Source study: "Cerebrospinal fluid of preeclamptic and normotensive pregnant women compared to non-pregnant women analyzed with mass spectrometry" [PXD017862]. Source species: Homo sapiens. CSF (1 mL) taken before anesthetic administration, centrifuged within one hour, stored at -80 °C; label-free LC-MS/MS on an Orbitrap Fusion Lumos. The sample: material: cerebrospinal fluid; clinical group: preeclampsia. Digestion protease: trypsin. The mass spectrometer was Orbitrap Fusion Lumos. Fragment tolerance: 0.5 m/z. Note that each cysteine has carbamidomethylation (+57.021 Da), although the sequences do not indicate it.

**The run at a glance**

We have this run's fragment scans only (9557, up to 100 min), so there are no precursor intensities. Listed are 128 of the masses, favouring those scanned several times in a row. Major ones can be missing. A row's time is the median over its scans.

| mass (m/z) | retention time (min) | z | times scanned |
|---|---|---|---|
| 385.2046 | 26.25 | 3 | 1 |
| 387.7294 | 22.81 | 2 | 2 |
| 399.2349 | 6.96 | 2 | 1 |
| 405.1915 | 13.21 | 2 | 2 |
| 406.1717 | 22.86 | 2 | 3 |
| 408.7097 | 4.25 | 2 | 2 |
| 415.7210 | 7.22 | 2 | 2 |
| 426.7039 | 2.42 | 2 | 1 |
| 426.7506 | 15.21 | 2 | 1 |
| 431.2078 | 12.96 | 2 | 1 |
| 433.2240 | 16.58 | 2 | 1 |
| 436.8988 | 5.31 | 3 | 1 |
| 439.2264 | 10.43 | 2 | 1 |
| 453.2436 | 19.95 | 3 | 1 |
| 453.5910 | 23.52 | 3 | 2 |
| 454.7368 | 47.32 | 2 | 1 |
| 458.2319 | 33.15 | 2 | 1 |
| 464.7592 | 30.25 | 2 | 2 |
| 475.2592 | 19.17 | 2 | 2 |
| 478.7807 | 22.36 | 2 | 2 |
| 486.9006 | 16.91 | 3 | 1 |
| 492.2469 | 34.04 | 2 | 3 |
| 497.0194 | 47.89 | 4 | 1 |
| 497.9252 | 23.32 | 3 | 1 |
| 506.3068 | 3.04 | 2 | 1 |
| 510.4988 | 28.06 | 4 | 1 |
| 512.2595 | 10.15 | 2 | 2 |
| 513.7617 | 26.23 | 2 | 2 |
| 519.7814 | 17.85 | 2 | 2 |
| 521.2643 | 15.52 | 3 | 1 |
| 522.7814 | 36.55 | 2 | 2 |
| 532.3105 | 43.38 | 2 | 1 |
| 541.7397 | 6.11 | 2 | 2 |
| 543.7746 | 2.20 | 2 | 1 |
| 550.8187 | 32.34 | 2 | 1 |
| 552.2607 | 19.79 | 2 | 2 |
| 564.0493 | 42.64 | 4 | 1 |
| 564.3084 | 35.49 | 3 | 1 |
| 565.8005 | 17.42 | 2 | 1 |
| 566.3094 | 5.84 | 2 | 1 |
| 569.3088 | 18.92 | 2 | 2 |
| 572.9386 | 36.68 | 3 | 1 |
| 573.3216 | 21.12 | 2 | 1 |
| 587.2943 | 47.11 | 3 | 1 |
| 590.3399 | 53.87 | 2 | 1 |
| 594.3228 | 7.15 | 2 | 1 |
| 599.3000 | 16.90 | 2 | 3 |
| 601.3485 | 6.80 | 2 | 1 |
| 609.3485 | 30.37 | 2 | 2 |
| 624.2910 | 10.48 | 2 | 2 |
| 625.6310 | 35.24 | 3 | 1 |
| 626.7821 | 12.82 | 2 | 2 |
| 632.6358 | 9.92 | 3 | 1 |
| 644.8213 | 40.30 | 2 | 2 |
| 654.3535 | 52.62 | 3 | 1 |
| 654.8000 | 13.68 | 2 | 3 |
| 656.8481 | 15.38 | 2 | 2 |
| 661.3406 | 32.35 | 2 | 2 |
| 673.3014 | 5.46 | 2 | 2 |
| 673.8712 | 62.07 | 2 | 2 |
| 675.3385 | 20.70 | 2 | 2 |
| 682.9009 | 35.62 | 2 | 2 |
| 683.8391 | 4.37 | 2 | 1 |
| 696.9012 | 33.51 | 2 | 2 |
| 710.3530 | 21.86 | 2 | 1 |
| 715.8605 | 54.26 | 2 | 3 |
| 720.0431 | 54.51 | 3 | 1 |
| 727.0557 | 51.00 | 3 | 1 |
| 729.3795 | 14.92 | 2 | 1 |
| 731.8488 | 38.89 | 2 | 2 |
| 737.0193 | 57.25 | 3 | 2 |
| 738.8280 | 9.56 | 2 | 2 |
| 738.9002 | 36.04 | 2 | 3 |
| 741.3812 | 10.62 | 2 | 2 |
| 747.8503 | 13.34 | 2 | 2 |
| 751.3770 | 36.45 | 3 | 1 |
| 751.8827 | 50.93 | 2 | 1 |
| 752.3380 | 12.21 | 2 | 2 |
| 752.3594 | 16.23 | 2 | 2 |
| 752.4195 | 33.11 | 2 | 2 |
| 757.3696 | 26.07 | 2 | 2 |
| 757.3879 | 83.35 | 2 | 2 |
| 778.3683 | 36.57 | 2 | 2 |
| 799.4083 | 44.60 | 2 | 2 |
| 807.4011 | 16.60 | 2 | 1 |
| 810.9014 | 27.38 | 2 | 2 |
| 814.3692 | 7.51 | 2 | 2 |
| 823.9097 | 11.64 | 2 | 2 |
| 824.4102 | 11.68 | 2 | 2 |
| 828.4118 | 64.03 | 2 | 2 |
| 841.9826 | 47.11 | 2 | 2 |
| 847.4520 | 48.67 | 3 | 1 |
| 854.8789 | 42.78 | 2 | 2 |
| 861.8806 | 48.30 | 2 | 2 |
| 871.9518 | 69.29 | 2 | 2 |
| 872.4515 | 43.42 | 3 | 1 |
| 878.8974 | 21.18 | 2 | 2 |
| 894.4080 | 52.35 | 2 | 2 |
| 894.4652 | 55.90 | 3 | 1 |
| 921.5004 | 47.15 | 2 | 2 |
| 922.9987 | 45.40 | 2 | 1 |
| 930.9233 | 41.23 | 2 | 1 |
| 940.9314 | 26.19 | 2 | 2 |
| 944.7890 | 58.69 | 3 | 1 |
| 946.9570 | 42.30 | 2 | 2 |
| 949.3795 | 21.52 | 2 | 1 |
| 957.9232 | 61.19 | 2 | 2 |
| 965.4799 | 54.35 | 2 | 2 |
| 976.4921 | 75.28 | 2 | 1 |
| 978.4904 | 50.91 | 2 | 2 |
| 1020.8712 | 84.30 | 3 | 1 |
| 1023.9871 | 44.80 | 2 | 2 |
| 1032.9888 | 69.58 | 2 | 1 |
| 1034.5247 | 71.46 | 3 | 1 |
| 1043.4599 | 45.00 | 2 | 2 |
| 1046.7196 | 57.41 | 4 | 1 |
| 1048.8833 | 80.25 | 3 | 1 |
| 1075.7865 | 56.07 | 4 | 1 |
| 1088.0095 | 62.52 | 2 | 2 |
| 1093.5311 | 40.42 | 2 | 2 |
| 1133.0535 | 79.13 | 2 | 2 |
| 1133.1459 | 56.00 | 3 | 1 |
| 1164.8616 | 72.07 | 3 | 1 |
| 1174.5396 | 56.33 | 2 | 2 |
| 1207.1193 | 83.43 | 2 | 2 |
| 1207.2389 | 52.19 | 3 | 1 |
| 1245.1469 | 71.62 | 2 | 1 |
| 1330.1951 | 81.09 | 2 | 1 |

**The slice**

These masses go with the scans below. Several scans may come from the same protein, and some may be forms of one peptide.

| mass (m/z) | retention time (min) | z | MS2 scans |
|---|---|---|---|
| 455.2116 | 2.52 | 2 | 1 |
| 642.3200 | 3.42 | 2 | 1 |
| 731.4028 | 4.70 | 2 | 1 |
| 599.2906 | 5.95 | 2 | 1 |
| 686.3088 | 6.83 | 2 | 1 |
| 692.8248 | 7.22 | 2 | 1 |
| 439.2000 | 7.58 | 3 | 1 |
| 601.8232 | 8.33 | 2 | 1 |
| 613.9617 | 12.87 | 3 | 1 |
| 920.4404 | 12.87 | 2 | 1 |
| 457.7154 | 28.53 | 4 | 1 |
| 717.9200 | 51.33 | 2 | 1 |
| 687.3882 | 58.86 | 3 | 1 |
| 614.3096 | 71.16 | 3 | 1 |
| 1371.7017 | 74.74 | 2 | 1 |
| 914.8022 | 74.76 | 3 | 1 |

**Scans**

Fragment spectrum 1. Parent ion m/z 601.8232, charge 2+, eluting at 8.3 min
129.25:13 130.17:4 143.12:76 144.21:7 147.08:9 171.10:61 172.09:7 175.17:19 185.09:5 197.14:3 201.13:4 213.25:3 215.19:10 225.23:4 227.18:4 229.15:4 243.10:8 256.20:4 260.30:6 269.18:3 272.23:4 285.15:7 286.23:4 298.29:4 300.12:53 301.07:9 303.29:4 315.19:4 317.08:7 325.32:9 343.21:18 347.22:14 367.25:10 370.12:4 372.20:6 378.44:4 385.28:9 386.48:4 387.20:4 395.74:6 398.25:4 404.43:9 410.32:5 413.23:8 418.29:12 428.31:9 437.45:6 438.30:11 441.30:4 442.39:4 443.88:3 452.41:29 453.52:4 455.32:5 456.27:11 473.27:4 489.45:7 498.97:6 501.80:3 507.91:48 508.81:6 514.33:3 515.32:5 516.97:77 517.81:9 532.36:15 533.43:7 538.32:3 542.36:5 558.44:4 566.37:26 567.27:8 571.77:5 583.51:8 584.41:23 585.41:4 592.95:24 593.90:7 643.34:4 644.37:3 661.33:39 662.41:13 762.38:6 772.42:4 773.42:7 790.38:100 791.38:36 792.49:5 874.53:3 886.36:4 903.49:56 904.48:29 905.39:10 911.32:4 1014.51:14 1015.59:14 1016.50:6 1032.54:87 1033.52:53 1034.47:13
Matched peaks: 143.12 -> a2, 171.10 -> b2, 175.17 -> y1, 272.23 -> a3, 285.15 -> y2-H2O, 300.12 -> b3, 303.29 -> y2, 385.28 -> a4, 395.74 -> y6^2, 413.23 -> b4, 452.41 -> y7^2, 507.91 -> y8-H2O^2, 515.32 -> y4-NH3, 516.97 -> y8^2, 532.36 -> y4, 533.43 -> y4 isotope, 542.36 -> b5, 566.37 -> y9^2, 592.95 -> p-H2O^2, 661.33 -> y5, 662.41 -> y5 isotope, 772.42 -> y6-H2O, 773.42 -> y6-NH3, 790.38 -> y6, 791.38 -> y6 isotope, 903.49 -> y7, 904.48 -> y7 isotope, 1014.51 -> y8-H2O, 1032.54 -> y8, 1033.52 -> y8 isotope
Ranking: {"AVEIEEQTKR": 0.99}

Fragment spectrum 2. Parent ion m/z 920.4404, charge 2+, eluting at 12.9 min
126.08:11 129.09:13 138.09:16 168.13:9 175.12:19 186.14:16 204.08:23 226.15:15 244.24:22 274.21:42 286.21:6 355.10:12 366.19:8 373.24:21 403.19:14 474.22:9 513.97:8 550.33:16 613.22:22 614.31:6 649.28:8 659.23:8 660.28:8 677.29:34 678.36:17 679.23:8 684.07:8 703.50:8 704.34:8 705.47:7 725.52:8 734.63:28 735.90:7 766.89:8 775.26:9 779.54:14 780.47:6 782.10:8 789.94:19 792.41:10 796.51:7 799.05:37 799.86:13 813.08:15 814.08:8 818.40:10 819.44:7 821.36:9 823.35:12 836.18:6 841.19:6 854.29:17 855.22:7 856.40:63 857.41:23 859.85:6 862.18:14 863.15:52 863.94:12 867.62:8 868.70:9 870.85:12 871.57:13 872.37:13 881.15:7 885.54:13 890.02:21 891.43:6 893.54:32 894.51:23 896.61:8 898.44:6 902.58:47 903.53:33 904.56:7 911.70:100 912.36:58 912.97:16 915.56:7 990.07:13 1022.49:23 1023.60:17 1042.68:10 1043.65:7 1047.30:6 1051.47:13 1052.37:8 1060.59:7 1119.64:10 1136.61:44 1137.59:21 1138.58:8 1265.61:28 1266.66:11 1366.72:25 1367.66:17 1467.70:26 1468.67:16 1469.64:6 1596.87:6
Matched peaks: 175.12 -> y1, 226.15 -> b2-H2O, 244.24 -> b2, 274.21 -> y2, 355.10 -> b3-H2O, 373.24 -> b3, 403.19 -> y3, 474.22 -> b4, 550.33 -> y4, 684.07 -> y11^2, 704.34 -> b6, 725.52 -> y12-H2O^2, 734.63 -> y12^2, 779.54 -> y6, 780.47 -> y6 isotope, 799.05 -> y13^2, 818.40 -> b7, 863.15 -> y14^2, 893.54 -> y7, 894.51 -> y7 isotope, 911.70 -> p-H2O^2, 912.36 -> p-NH3^2, 1022.49 -> y8, 1023.60 -> y8 isotope, 1136.61 -> y9, 1137.59 -> y9 isotope, 1265.61 -> y10, 1266.66 -> y10 isotope, 1366.72 -> y11, 1367.66 -> y11 isotope, 1467.70 -> y12, 1468.67 -> y12 isotope, 1596.87 -> y13
Ranking: {"DKETTENENTKFEVR": 0.99}

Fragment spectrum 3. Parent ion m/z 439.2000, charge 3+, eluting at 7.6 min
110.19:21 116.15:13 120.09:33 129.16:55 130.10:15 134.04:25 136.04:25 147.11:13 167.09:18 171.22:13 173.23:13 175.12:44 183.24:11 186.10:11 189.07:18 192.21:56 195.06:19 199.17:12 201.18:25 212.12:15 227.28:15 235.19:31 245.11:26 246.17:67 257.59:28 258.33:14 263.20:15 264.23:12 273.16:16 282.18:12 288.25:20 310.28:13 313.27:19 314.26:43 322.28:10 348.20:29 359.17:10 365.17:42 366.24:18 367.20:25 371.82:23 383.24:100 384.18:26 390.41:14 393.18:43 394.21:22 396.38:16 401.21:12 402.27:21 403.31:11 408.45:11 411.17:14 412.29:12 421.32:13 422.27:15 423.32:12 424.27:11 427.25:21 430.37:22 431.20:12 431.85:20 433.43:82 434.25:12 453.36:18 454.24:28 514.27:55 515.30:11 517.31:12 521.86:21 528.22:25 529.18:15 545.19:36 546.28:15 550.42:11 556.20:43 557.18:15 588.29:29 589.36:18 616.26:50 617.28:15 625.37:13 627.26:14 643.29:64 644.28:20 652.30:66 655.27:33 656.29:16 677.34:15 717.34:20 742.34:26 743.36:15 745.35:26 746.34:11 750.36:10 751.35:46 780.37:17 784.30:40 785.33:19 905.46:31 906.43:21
Matched peaks: 110.19 -> Imm-H, 136.04 -> Imm-Y, 175.12 -> y1, 189.07 -> a2, 192.21 -> y3^2, 246.17 -> y2, 322.28 -> y5^2, 365.17 -> y3-H2O, 371.82 -> y6^2, 383.24 -> y3, 384.18 -> y3 isotope, 411.17 -> b4, 433.43 -> p-H2O^3, 453.36 -> y7^2, 514.27 -> y4, 515.30 -> y4 isotope, 521.86 -> y8^2, 550.42 -> y9^2, 643.29 -> y5, 644.28 -> y5 isotope, 742.34 -> y6, 743.36 -> y6 isotope, 905.46 -> y7, 906.43 -> y7 isotope
Ranking: {"ESGHYVEMHAR": 0.99}

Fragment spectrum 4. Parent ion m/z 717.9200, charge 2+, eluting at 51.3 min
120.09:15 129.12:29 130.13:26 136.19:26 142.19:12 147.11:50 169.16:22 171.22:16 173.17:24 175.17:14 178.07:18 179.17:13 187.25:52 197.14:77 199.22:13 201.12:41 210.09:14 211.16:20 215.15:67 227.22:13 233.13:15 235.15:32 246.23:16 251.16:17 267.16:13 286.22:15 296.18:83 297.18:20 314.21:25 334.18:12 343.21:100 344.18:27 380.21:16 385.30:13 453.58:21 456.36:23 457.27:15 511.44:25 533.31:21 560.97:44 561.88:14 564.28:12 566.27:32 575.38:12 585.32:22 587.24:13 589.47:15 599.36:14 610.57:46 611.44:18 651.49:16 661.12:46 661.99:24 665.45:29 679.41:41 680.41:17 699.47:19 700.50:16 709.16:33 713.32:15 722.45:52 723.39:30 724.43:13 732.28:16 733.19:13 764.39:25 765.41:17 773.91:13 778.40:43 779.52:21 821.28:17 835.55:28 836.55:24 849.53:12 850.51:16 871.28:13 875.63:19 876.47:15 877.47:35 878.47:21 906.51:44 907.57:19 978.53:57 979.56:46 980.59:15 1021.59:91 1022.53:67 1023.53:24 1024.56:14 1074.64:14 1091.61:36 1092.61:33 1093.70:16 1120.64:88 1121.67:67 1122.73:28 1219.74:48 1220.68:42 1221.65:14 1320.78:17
Matched peaks: 120.09 -> Imm-F, 129.12 -> y1-H2O, 147.11 -> y1, 187.25 -> a2, 197.14 -> b2-H2O, 215.15 -> b2, 286.22 -> a3, 296.18 -> b3-H2O, 314.21 -> b3, 385.30 -> b4, 585.32 -> b6, 709.16 -> p-H2O^2, 850.51 -> y7, 1121.67 -> y10, 1122.73 -> y10 isotope
Ranking: {"DVVASLVSTRFIK": 0.65, "other": 0.35}

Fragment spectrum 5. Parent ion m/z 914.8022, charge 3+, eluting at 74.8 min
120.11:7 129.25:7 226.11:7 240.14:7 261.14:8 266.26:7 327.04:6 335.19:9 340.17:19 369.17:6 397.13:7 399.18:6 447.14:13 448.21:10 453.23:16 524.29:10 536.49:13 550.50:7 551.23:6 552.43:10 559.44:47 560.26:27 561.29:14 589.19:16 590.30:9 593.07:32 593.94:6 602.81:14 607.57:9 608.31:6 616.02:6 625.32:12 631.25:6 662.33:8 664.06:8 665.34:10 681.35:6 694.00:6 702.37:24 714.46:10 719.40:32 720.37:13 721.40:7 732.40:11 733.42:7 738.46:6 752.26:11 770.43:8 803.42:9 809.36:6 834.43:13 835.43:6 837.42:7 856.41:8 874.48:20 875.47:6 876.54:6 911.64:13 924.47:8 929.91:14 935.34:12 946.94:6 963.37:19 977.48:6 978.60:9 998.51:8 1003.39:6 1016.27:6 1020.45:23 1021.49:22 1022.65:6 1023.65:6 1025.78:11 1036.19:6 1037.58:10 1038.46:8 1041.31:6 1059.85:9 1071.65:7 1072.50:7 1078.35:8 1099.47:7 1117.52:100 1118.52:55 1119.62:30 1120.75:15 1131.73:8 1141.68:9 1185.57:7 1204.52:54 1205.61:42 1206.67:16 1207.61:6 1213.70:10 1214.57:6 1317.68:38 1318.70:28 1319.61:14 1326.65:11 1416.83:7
Matched peaks: 240.14 -> b3, 335.19 -> y2, 448.21 -> y3, 559.44 -> y10^2, 589.19 -> b5, 602.81 -> y11^2, 662.33 -> y5, 664.06 -> b12^2, 702.37 -> b6, 719.40 -> y6, 720.37 -> y6 isotope, 803.42 -> b7, 834.43 -> y7, 835.43 -> y7 isotope, 856.41 -> b8-H2O, 874.48 -> b8, 875.47 -> b8 isotope, 935.34 -> y17^2, 963.37 -> y8, 1020.45 -> y9, 1117.52 -> y10, 1118.52 -> y10 isotope, 1185.57 -> a11, 1204.52 -> y11, 1205.61 -> y11 isotope, 1213.70 -> b11, 1214.57 -> b11 isotope, 1317.68 -> y12, 1318.70 -> y12 isotope, 1326.65 -> b12, 1416.83 -> y13
Ranking: {"AAPYWITAPQNLVLSPGEDGTLICR": 0.99}

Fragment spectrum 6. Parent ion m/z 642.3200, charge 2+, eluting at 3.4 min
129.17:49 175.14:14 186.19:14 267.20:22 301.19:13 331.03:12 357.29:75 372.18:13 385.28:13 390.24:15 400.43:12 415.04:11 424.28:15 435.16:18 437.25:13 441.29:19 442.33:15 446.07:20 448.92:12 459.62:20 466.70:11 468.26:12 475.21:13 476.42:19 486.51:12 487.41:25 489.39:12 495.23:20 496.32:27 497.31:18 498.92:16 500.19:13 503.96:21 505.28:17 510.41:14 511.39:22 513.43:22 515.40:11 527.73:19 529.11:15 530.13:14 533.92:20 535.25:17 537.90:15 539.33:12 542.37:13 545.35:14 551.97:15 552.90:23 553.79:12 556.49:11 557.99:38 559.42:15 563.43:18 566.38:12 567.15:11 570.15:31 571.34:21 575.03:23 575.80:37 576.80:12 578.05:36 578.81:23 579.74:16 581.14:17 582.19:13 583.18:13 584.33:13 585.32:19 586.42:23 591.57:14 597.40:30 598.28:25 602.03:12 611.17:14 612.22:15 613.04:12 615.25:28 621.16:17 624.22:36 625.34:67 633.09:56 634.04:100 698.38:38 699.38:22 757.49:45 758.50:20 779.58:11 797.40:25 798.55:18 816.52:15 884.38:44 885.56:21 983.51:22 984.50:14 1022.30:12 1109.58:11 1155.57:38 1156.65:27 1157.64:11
Matched peaks: 175.14 -> y1, 186.19 -> b2, 301.19 -> b3, 372.18 -> a4, 400.43 -> b4, 441.29 -> y3, 487.41 -> b5, 570.15 -> y4, 586.42 -> b6, 633.09 -> p-H2O^2, 698.38 -> y5, 699.38 -> y5 isotope, 797.40 -> y6, 884.38 -> y7, 885.56 -> y7 isotope, 983.51 -> y8, 984.50 -> y8 isotope, 1109.58 -> b10, 1155.57 -> y10, 1156.65 -> y10 isotope
Ranking: {"KGDVSVQEHER": 0.99}

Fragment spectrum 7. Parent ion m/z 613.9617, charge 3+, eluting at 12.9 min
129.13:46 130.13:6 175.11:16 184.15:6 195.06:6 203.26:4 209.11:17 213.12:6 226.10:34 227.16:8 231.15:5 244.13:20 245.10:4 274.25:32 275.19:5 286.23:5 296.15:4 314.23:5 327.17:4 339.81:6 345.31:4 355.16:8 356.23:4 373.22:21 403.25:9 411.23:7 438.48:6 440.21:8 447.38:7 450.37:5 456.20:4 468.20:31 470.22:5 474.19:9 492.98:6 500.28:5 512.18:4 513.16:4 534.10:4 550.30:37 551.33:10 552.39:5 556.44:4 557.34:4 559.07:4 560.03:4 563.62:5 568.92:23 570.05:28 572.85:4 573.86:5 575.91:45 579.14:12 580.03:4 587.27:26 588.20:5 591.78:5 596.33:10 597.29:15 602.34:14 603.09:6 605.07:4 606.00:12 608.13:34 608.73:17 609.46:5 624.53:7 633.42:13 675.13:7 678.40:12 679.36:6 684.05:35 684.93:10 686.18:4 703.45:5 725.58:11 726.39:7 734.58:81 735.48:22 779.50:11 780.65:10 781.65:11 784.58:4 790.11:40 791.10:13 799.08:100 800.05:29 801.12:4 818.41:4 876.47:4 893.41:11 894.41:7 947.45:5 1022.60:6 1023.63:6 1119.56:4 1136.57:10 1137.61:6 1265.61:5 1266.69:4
The same neutral mass as scan 2, in a different charge state and at about the same time. The peaks in common include that scan's y6, y7, y8, y9, y10, y11^2, y12^2 and y13^2.
Matched peaks: 175.11 -> y1, 226.10 -> b2-H2O, 244.13 -> b2, 274.25 -> y2, 355.16 -> b3-H2O, 373.22 -> b3, 403.25 -> y3, 447.38 -> y7^2, 474.19 -> b4 or b8^2, 550.30 -> y4, 551.33 -> y4 isotope, 568.92 -> y9^2, 575.91 -> y14^3, 608.13 -> p-H2O^3, 633.42 -> y10^2, 678.40 -> y5, 679.36 -> y5 isotope, 684.05 -> y11^2, 725.58 -> y12-H2O^2, 734.58 -> y12^2, 779.50 -> y6, 790.11 -> y13-H2O^2, 799.08 -> y13^2, 818.41 -> b7, 876.47 -> y7-NH3, 893.41 -> y7, 894.41 -> y7 isotope, 947.45 -> b8, 1022.60 -> y8, 1119.56 -> y9-NH3, 1136.57 -> y9, 1137.61 -> y9 isotope, 1265.61 -> y10, 1266.69 -> y10 isotope
Ranking: {"DKETTENENTKFEVR": 0.99}

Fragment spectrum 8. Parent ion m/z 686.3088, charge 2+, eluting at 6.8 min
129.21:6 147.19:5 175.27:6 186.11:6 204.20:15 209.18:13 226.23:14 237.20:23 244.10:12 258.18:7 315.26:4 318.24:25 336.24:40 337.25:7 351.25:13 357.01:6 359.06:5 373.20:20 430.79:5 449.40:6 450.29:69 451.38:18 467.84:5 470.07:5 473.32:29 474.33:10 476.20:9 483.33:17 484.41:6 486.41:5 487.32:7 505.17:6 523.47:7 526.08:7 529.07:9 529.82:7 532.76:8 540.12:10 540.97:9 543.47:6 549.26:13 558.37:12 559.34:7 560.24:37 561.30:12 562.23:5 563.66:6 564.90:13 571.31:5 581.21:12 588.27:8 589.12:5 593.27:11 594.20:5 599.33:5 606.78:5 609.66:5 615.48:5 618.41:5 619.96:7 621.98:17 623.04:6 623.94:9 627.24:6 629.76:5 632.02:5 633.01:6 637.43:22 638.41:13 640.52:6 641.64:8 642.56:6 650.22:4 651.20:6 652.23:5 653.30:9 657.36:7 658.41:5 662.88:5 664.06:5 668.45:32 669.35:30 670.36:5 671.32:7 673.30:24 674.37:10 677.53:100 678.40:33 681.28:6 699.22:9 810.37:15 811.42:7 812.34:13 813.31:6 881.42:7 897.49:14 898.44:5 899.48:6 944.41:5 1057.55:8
Matched peaks: 244.10 -> b3, 315.26 -> b4, 450.29 -> b9^2, 473.32 -> y4, 474.33 -> y4 isotope, 560.24 -> y5, 561.30 -> y5 isotope, 564.90 -> y10^2, 593.27 -> y11^2, 621.98 -> y12^2, 673.30 -> y6, 674.37 -> y6 isotope, 677.53 -> p-H2O^2, 681.28 -> b7-H2O, 699.22 -> b7, 810.37 -> y7, 811.42 -> y7 isotope, 812.34 -> b8, 813.31 -> b8 isotope, 881.42 -> b9-H2O, 897.49 -> y8, 898.44 -> y8 isotope, 899.48 -> b9, 1057.55 -> y9
Ranking: {"EGGACSHLSPNSR": 0.99}

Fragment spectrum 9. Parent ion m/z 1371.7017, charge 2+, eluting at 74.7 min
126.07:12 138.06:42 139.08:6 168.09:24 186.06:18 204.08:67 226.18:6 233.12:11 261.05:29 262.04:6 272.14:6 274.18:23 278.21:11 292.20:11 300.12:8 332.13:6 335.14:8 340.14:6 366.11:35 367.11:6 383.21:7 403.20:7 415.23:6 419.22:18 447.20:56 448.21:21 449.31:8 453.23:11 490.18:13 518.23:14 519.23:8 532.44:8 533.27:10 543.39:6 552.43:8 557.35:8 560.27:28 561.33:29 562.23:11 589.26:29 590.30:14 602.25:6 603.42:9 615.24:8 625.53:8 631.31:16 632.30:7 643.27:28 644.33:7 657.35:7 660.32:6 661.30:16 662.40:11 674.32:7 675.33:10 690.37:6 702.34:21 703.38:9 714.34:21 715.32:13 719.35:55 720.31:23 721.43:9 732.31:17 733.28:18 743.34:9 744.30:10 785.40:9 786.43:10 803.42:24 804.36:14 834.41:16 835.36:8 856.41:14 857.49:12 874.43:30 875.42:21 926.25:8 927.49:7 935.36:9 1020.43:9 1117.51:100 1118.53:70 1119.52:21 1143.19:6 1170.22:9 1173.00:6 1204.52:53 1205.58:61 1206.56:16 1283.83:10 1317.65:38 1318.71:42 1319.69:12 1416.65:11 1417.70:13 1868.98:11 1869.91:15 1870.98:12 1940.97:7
The same neutral mass as scan 5, at another charge and at about the same time. Shared peaks include scan 5's y3, y6, y7, y9, y10, y11, y12 and y13.
Matched peaks: 126.07 -> b2-NH3, 335.14 -> y2, 403.20 -> b4, 448.21 -> y3, 449.31 -> y3 isotope, 543.39 -> y4-H2O, 561.33 -> y4, 562.23 -> y4 isotope, 589.26 -> b5, 590.30 -> b5 isotope, 674.32 -> a6, 702.34 -> b6, 703.38 -> b6 isotope, 719.35 -> y6, 720.31 -> y6 isotope, 785.40 -> b7-H2O, 803.42 -> b7, 804.36 -> b7 isotope, 834.41 -> y7, 835.36 -> y7 isotope, 856.41 -> b8-H2O, 874.43 -> b8, 875.42 -> b8 isotope, 1020.43 -> y9, 1117.51 -> y10, 1118.53 -> y10 isotope, 1204.52 -> y11, 1317.65 -> y12, 1416.65 -> y13, 1868.98 -> y17, 1869.91 -> y17 isotope
Ranking: {"AAPYWITAPQNLVLSPGEDGTLICR": 0.99}

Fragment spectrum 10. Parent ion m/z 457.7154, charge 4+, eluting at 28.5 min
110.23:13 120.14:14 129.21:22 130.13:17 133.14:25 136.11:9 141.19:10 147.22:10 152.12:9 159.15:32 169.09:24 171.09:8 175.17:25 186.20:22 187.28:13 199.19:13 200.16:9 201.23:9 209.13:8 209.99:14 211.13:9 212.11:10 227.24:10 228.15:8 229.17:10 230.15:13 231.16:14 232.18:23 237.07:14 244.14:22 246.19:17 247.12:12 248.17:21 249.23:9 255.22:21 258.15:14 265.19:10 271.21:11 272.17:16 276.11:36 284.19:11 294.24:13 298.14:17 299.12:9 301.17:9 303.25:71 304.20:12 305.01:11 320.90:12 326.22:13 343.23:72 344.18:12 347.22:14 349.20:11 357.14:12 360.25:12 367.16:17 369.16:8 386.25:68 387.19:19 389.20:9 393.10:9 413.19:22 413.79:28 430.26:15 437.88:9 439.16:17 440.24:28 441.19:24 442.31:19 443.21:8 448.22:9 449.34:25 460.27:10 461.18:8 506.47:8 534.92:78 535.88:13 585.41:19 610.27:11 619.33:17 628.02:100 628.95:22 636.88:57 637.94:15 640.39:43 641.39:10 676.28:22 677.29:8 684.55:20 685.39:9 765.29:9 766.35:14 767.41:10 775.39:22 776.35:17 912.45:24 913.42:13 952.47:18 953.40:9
Matched peaks: 159.15 -> Imm-W, 169.09 -> b2-NH3, 175.17 -> y1, 301.17 -> b3, 303.25 -> y2, 506.47 -> y8^2, 534.92 -> y9^2, 628.02 -> y10^2, 676.28 -> y5, 677.29 -> y5 isotope, 684.55 -> y11^2, 775.39 -> y6, 912.45 -> y7, 913.42 -> y7 isotope
Ranking: {"GQDCIWGVHVEEDKR": 0.99}

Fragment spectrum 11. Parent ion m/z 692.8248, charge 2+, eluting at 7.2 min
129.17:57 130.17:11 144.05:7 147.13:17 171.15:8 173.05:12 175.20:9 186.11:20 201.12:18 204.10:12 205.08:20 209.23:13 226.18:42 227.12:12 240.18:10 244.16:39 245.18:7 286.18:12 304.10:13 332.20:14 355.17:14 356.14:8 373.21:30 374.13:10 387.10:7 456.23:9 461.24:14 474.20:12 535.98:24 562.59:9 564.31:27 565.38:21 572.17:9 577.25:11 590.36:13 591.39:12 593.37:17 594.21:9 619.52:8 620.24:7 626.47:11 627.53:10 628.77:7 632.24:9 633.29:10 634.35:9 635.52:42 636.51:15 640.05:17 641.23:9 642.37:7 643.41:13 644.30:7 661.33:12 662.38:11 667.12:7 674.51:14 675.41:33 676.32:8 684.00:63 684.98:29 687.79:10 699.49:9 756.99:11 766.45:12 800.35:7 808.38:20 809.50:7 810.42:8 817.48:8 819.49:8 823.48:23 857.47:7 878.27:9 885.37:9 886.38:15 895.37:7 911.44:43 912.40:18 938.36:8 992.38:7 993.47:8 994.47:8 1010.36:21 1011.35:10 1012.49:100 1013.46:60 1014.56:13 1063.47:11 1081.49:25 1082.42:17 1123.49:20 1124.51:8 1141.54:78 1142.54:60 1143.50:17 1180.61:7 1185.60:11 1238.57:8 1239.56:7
Matched peaks: no assignments
Ranking: not identified

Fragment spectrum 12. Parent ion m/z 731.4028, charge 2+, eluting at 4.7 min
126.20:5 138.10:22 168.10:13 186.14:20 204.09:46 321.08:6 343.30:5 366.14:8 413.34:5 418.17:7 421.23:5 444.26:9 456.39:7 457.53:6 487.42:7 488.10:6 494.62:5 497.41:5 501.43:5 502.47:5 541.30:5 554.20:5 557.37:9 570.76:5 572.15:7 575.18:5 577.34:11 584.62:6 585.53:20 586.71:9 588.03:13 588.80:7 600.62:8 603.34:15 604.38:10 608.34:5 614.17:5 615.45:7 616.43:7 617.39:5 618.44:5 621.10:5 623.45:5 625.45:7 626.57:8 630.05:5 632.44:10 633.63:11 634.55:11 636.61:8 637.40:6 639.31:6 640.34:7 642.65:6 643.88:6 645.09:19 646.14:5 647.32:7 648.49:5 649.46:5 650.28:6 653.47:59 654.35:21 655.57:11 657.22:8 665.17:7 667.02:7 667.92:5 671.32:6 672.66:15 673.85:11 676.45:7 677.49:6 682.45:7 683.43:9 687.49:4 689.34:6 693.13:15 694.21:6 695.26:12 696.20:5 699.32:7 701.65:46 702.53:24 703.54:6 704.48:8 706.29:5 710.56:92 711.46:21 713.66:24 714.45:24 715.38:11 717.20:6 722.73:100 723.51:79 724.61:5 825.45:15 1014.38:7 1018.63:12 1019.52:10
Matched peaks: 444.26 -> b3, 497.41 -> y4, 541.30 -> b4, 588.03 -> y11^2, 653.47 -> y5, 654.35 -> y5 isotope, 695.26 -> b6, 696.20 -> b6 isotope, 710.56 -> y6, 711.46 -> y6 isotope, 722.73 -> p-H2O^2, 1018.63 -> y10
Ranking: {"MRRPPGGGRPQPR": 0.99}

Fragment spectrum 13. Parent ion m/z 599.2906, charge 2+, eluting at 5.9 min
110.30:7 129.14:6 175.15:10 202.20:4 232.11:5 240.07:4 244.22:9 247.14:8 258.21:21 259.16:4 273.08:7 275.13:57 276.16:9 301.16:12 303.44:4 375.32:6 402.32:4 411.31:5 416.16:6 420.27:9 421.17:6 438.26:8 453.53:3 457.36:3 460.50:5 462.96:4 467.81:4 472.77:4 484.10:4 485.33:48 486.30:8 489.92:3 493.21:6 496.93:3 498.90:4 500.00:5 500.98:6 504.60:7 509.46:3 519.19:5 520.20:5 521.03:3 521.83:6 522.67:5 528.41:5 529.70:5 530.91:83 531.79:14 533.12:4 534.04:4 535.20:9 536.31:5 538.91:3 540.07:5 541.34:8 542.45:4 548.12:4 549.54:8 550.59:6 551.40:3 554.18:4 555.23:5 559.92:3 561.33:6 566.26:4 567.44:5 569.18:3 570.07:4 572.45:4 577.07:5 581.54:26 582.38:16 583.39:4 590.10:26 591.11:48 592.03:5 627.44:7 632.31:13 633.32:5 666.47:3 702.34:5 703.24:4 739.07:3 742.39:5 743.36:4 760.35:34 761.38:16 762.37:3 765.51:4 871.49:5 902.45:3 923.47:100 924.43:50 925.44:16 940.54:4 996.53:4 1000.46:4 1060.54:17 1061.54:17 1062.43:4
Matched peaks: 175.15 -> y1, 247.14 -> a2, 275.13 -> b2, 375.32 -> y3, 420.27 -> b3-H2O, 438.26 -> b3, 530.91 -> y9^2, 561.33 -> y5, 566.26 -> b4, 590.10 -> p-H2O^2, 591.11 -> p-NH3^2, 632.31 -> y6, 633.32 -> y6 isotope, 742.39 -> y7-H2O, 760.35 -> y7, 761.38 -> y7 isotope, 923.47 -> y8, 924.43 -> y8 isotope, 1060.54 -> y9
Ranking: {"HHYQAGESLR": 0.99}

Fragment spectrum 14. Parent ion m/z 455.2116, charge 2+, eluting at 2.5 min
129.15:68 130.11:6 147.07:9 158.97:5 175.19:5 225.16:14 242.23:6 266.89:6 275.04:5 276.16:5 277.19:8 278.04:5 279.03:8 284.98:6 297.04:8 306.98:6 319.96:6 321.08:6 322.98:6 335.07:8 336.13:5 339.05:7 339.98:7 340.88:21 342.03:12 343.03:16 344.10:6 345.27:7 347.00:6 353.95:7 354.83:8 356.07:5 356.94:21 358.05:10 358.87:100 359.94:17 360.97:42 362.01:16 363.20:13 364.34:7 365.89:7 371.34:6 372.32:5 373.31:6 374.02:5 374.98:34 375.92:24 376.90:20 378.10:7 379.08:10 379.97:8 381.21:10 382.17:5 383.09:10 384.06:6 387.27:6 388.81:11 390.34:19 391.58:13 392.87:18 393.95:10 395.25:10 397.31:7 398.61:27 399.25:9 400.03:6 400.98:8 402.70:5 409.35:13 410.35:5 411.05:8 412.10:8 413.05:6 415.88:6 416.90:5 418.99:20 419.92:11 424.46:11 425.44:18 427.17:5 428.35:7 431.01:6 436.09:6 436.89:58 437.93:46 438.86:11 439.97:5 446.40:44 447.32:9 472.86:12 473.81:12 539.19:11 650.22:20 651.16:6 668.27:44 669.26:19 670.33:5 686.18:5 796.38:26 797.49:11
Matched peaks: 129.15 -> y1-H2O, 147.07 -> y1, 225.16 -> b2-NH3, 242.23 -> b2, 371.34 -> b3, 379.08 -> y3, 446.40 -> p-H2O^2, 539.19 -> y4, 650.22 -> y5-H2O, 668.27 -> y5, 669.26 -> y5 isotope
Ranking: {"QIECTMK": 0.65, "other": 0.35}

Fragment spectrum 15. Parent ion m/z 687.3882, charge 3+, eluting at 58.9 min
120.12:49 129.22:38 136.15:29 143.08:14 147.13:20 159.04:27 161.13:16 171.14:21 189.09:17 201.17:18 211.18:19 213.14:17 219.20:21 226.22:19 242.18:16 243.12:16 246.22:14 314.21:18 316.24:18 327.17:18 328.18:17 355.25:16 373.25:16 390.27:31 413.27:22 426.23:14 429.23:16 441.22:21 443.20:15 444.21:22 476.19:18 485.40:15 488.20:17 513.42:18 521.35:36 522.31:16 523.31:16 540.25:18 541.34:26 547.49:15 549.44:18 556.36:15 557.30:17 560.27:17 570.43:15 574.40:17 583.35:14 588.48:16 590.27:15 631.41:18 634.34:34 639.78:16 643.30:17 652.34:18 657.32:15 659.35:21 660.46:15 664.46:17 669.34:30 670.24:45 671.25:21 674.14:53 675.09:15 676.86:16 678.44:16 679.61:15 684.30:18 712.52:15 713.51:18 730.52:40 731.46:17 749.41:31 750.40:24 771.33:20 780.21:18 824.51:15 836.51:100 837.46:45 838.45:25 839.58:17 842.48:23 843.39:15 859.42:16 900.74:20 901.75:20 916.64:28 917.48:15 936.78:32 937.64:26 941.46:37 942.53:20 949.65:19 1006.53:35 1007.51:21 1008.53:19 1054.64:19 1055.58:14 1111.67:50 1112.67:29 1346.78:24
Matched peaks: 129.22 -> y1-H2O, 136.15 -> Imm-Y, 147.13 -> y1, 161.13 -> a2, 171.14 -> b2-H2O, 189.09 -> b2, 242.18 -> b3-H2O, 246.22 -> y2, 488.20 -> y4, 583.35 -> b6-H2O or y5-H2O, 674.14 -> y11^2, 730.52 -> y12^2 or b13^2, 780.21 -> y13^2, 836.51 -> y14^2, 936.78 -> y16^2, 1346.78 -> y11
Ranking: {"TSAELVLPIKEDYIIEVK": 0.99}

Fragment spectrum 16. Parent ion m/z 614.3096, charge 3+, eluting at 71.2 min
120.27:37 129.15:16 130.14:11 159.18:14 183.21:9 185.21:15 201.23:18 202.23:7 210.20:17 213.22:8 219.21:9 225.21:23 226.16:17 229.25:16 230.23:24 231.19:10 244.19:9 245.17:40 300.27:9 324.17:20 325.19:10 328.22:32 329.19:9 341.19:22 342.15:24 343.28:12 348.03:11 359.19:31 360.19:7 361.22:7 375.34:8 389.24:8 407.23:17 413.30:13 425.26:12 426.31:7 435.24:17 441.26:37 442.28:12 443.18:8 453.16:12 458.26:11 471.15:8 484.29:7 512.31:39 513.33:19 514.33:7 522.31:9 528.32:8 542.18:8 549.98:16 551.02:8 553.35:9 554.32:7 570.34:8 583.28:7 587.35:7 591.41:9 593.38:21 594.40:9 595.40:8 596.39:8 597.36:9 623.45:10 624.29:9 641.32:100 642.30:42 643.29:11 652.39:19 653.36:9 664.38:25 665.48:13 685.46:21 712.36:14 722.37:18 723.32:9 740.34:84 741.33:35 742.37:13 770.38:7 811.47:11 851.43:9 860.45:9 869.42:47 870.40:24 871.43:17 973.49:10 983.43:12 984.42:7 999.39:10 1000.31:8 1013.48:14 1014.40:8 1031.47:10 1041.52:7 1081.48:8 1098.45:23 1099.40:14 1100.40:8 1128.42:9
Matched peaks: 328.22 -> y6^2, 453.16 -> y13^3 or y4-H2O, 471.15 -> y4, 542.18 -> y11-H2O^2, 641.32 -> b7, 642.30 -> b7 isotope, 722.37 -> b8-H2O, 723.32 -> b8-H2O isotope, 740.34 -> b8, 741.33 -> b8 isotope, 1041.52 -> b12-NH3
Ranking: {"APGSGDRVSGSSQSPPNLK": 0.95}

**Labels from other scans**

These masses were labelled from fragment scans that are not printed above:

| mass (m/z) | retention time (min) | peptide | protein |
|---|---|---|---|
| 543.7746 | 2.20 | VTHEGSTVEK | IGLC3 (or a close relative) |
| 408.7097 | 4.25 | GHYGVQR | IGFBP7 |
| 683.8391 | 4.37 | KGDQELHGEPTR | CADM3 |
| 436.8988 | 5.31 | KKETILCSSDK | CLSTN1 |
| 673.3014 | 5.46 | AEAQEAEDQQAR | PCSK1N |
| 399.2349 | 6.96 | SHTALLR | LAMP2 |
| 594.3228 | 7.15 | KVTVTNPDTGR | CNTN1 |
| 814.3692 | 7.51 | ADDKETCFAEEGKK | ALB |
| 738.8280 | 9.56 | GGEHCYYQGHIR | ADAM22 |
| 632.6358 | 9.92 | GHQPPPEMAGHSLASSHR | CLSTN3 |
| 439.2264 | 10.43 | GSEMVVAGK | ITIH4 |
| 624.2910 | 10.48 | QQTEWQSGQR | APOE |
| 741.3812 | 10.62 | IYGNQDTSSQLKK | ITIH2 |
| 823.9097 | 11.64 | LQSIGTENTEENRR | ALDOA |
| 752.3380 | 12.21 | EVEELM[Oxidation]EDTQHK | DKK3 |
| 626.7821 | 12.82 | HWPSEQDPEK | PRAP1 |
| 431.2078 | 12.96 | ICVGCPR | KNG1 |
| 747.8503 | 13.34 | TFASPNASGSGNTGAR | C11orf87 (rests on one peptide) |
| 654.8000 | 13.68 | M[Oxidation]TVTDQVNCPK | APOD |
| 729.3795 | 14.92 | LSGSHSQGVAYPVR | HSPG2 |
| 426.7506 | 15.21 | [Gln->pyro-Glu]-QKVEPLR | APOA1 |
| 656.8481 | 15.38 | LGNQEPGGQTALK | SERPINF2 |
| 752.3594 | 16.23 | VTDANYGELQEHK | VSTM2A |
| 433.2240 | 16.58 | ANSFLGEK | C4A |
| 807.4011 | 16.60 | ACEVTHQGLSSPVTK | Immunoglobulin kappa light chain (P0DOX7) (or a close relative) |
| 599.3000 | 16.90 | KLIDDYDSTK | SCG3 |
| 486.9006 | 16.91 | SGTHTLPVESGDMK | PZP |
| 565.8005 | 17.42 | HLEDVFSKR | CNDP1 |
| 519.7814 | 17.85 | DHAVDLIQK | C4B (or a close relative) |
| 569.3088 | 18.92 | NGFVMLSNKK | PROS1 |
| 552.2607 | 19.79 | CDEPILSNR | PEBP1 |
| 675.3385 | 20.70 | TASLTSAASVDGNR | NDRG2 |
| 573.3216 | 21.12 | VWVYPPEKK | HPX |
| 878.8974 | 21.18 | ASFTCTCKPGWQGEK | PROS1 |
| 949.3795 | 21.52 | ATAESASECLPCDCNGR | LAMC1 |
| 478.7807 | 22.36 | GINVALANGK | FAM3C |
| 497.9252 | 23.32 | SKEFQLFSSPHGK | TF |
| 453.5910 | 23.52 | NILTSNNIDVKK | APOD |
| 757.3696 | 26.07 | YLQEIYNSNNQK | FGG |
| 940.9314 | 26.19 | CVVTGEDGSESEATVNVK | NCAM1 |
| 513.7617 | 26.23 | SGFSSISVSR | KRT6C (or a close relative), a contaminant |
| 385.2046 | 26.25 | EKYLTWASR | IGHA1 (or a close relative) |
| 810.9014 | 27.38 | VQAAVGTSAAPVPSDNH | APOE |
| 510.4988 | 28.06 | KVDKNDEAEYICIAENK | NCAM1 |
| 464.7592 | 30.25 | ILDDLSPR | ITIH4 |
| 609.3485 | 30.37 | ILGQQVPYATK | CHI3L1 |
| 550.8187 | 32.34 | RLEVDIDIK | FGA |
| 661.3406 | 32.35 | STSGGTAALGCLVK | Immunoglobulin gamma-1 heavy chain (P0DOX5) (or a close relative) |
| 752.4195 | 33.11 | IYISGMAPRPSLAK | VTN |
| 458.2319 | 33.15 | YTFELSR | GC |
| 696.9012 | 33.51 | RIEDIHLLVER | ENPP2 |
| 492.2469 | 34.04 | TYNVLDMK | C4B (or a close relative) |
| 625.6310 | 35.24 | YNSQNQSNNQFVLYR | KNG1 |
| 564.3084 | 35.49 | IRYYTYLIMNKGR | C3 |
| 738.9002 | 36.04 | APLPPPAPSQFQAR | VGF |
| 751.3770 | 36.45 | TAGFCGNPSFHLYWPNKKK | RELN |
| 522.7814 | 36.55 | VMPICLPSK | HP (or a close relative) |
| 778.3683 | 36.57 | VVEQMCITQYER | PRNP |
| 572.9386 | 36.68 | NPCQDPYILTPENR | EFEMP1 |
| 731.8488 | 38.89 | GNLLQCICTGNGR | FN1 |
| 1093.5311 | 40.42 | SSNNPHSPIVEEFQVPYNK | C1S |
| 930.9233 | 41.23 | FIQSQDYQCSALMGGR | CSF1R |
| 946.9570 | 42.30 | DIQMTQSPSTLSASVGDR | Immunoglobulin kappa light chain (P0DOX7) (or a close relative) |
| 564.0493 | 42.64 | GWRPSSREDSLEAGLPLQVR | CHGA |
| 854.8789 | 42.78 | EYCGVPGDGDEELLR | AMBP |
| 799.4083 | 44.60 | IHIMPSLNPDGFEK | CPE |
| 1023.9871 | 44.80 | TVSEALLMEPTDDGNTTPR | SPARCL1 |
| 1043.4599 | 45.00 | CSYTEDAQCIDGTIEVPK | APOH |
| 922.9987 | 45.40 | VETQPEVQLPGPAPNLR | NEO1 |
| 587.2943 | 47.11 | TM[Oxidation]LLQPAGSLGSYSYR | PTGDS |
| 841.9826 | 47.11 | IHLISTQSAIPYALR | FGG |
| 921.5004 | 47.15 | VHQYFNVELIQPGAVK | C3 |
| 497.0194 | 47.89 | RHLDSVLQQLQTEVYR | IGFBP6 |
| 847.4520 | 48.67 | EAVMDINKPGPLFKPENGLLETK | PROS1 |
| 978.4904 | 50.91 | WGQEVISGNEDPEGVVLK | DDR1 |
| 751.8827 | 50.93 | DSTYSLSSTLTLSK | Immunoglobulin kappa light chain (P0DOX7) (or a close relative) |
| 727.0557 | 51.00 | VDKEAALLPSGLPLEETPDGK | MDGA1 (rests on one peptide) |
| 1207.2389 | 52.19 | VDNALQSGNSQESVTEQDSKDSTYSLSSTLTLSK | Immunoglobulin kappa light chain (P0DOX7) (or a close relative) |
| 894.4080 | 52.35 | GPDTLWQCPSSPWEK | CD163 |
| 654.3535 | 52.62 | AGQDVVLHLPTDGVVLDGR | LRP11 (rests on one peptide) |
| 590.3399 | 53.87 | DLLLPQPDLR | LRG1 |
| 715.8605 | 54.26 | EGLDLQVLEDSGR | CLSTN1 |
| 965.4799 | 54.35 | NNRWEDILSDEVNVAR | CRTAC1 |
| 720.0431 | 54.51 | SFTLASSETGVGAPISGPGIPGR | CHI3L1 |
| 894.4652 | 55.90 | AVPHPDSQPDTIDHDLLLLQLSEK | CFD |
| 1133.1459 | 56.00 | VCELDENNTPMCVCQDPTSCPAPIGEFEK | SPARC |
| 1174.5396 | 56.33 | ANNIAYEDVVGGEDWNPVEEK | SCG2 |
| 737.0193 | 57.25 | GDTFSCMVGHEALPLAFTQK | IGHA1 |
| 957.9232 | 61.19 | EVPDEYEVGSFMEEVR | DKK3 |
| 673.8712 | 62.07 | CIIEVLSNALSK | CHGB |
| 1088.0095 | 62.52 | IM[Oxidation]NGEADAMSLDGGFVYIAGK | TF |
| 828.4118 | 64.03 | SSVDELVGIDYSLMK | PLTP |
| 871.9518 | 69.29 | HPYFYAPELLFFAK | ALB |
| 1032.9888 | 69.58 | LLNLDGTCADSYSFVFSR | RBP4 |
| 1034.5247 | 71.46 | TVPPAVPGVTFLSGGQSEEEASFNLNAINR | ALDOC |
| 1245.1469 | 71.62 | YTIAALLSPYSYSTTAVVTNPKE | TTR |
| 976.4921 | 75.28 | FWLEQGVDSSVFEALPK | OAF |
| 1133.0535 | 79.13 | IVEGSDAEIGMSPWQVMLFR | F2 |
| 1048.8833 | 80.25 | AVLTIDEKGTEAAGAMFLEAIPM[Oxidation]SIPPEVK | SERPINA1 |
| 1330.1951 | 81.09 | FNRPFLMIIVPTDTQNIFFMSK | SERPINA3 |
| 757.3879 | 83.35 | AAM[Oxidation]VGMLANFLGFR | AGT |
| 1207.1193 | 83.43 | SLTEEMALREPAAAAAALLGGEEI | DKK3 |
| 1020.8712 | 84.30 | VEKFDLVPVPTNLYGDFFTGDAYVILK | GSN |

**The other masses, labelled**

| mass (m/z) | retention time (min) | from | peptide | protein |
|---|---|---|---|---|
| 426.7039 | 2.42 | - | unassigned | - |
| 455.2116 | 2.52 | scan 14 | QIECTMK (uncertain) | - |
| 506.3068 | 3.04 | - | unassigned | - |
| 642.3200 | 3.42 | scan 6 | KGDVSVQEHER | CNTN3 |
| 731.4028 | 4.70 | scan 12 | MRRPPGGGRPQPR | NPDC1 |
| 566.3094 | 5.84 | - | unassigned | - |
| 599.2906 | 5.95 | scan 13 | HHYQAGESLR | SEZ6L2 |
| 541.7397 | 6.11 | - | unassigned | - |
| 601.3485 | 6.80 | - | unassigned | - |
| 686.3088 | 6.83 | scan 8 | EGGACSHLSPNSR | SEMA6A |
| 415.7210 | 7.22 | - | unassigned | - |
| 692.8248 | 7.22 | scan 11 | unassigned | - |
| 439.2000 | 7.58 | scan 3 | ESGHYVEMHAR | RGMB |
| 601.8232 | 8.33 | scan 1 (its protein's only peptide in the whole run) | AVEIEEQTKR | PRL (rests on one peptide) |
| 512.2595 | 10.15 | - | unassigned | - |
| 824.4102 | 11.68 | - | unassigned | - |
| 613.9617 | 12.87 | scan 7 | DKETTENENTKFEVR | CHGB |
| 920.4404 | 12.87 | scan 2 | DKETTENENTKFEVR | CHGB |
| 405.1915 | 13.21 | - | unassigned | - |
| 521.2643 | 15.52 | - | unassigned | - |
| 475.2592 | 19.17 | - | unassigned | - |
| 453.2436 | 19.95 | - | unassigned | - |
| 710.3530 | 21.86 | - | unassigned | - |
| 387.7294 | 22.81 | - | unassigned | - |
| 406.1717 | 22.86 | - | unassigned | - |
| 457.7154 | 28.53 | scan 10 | GQDCIWGVHVEEDKR | SEZ6 |
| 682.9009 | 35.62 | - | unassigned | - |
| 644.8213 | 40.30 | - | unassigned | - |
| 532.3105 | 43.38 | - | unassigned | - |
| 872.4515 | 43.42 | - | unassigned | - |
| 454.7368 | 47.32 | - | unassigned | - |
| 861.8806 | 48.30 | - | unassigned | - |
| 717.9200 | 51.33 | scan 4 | DVVASLVSTRFIK (uncertain) | NEO1, if the peptide is right |
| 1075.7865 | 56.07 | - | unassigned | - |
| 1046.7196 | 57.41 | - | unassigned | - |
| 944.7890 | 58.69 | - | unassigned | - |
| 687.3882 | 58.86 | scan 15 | TSAELVLPIKEDYIIEVK | CNTN3 |
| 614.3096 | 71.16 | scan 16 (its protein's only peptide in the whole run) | APGSGDRVSGSSQSPPNLK | AKAP3 (rests on one peptide) |
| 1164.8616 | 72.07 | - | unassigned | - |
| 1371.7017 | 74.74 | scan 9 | AAPYWITAPQNLVLSPGEDGTLICR | NRCAM |
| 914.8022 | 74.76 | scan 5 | AAPYWITAPQNLVLSPGEDGTLICR | NRCAM |

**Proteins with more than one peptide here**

- Scans 6 and 15: 2 peptides of Contactin-3 (CNTN3, Q9P232). These scans cover residues 445-455 and 958-975 of its 1028 residues.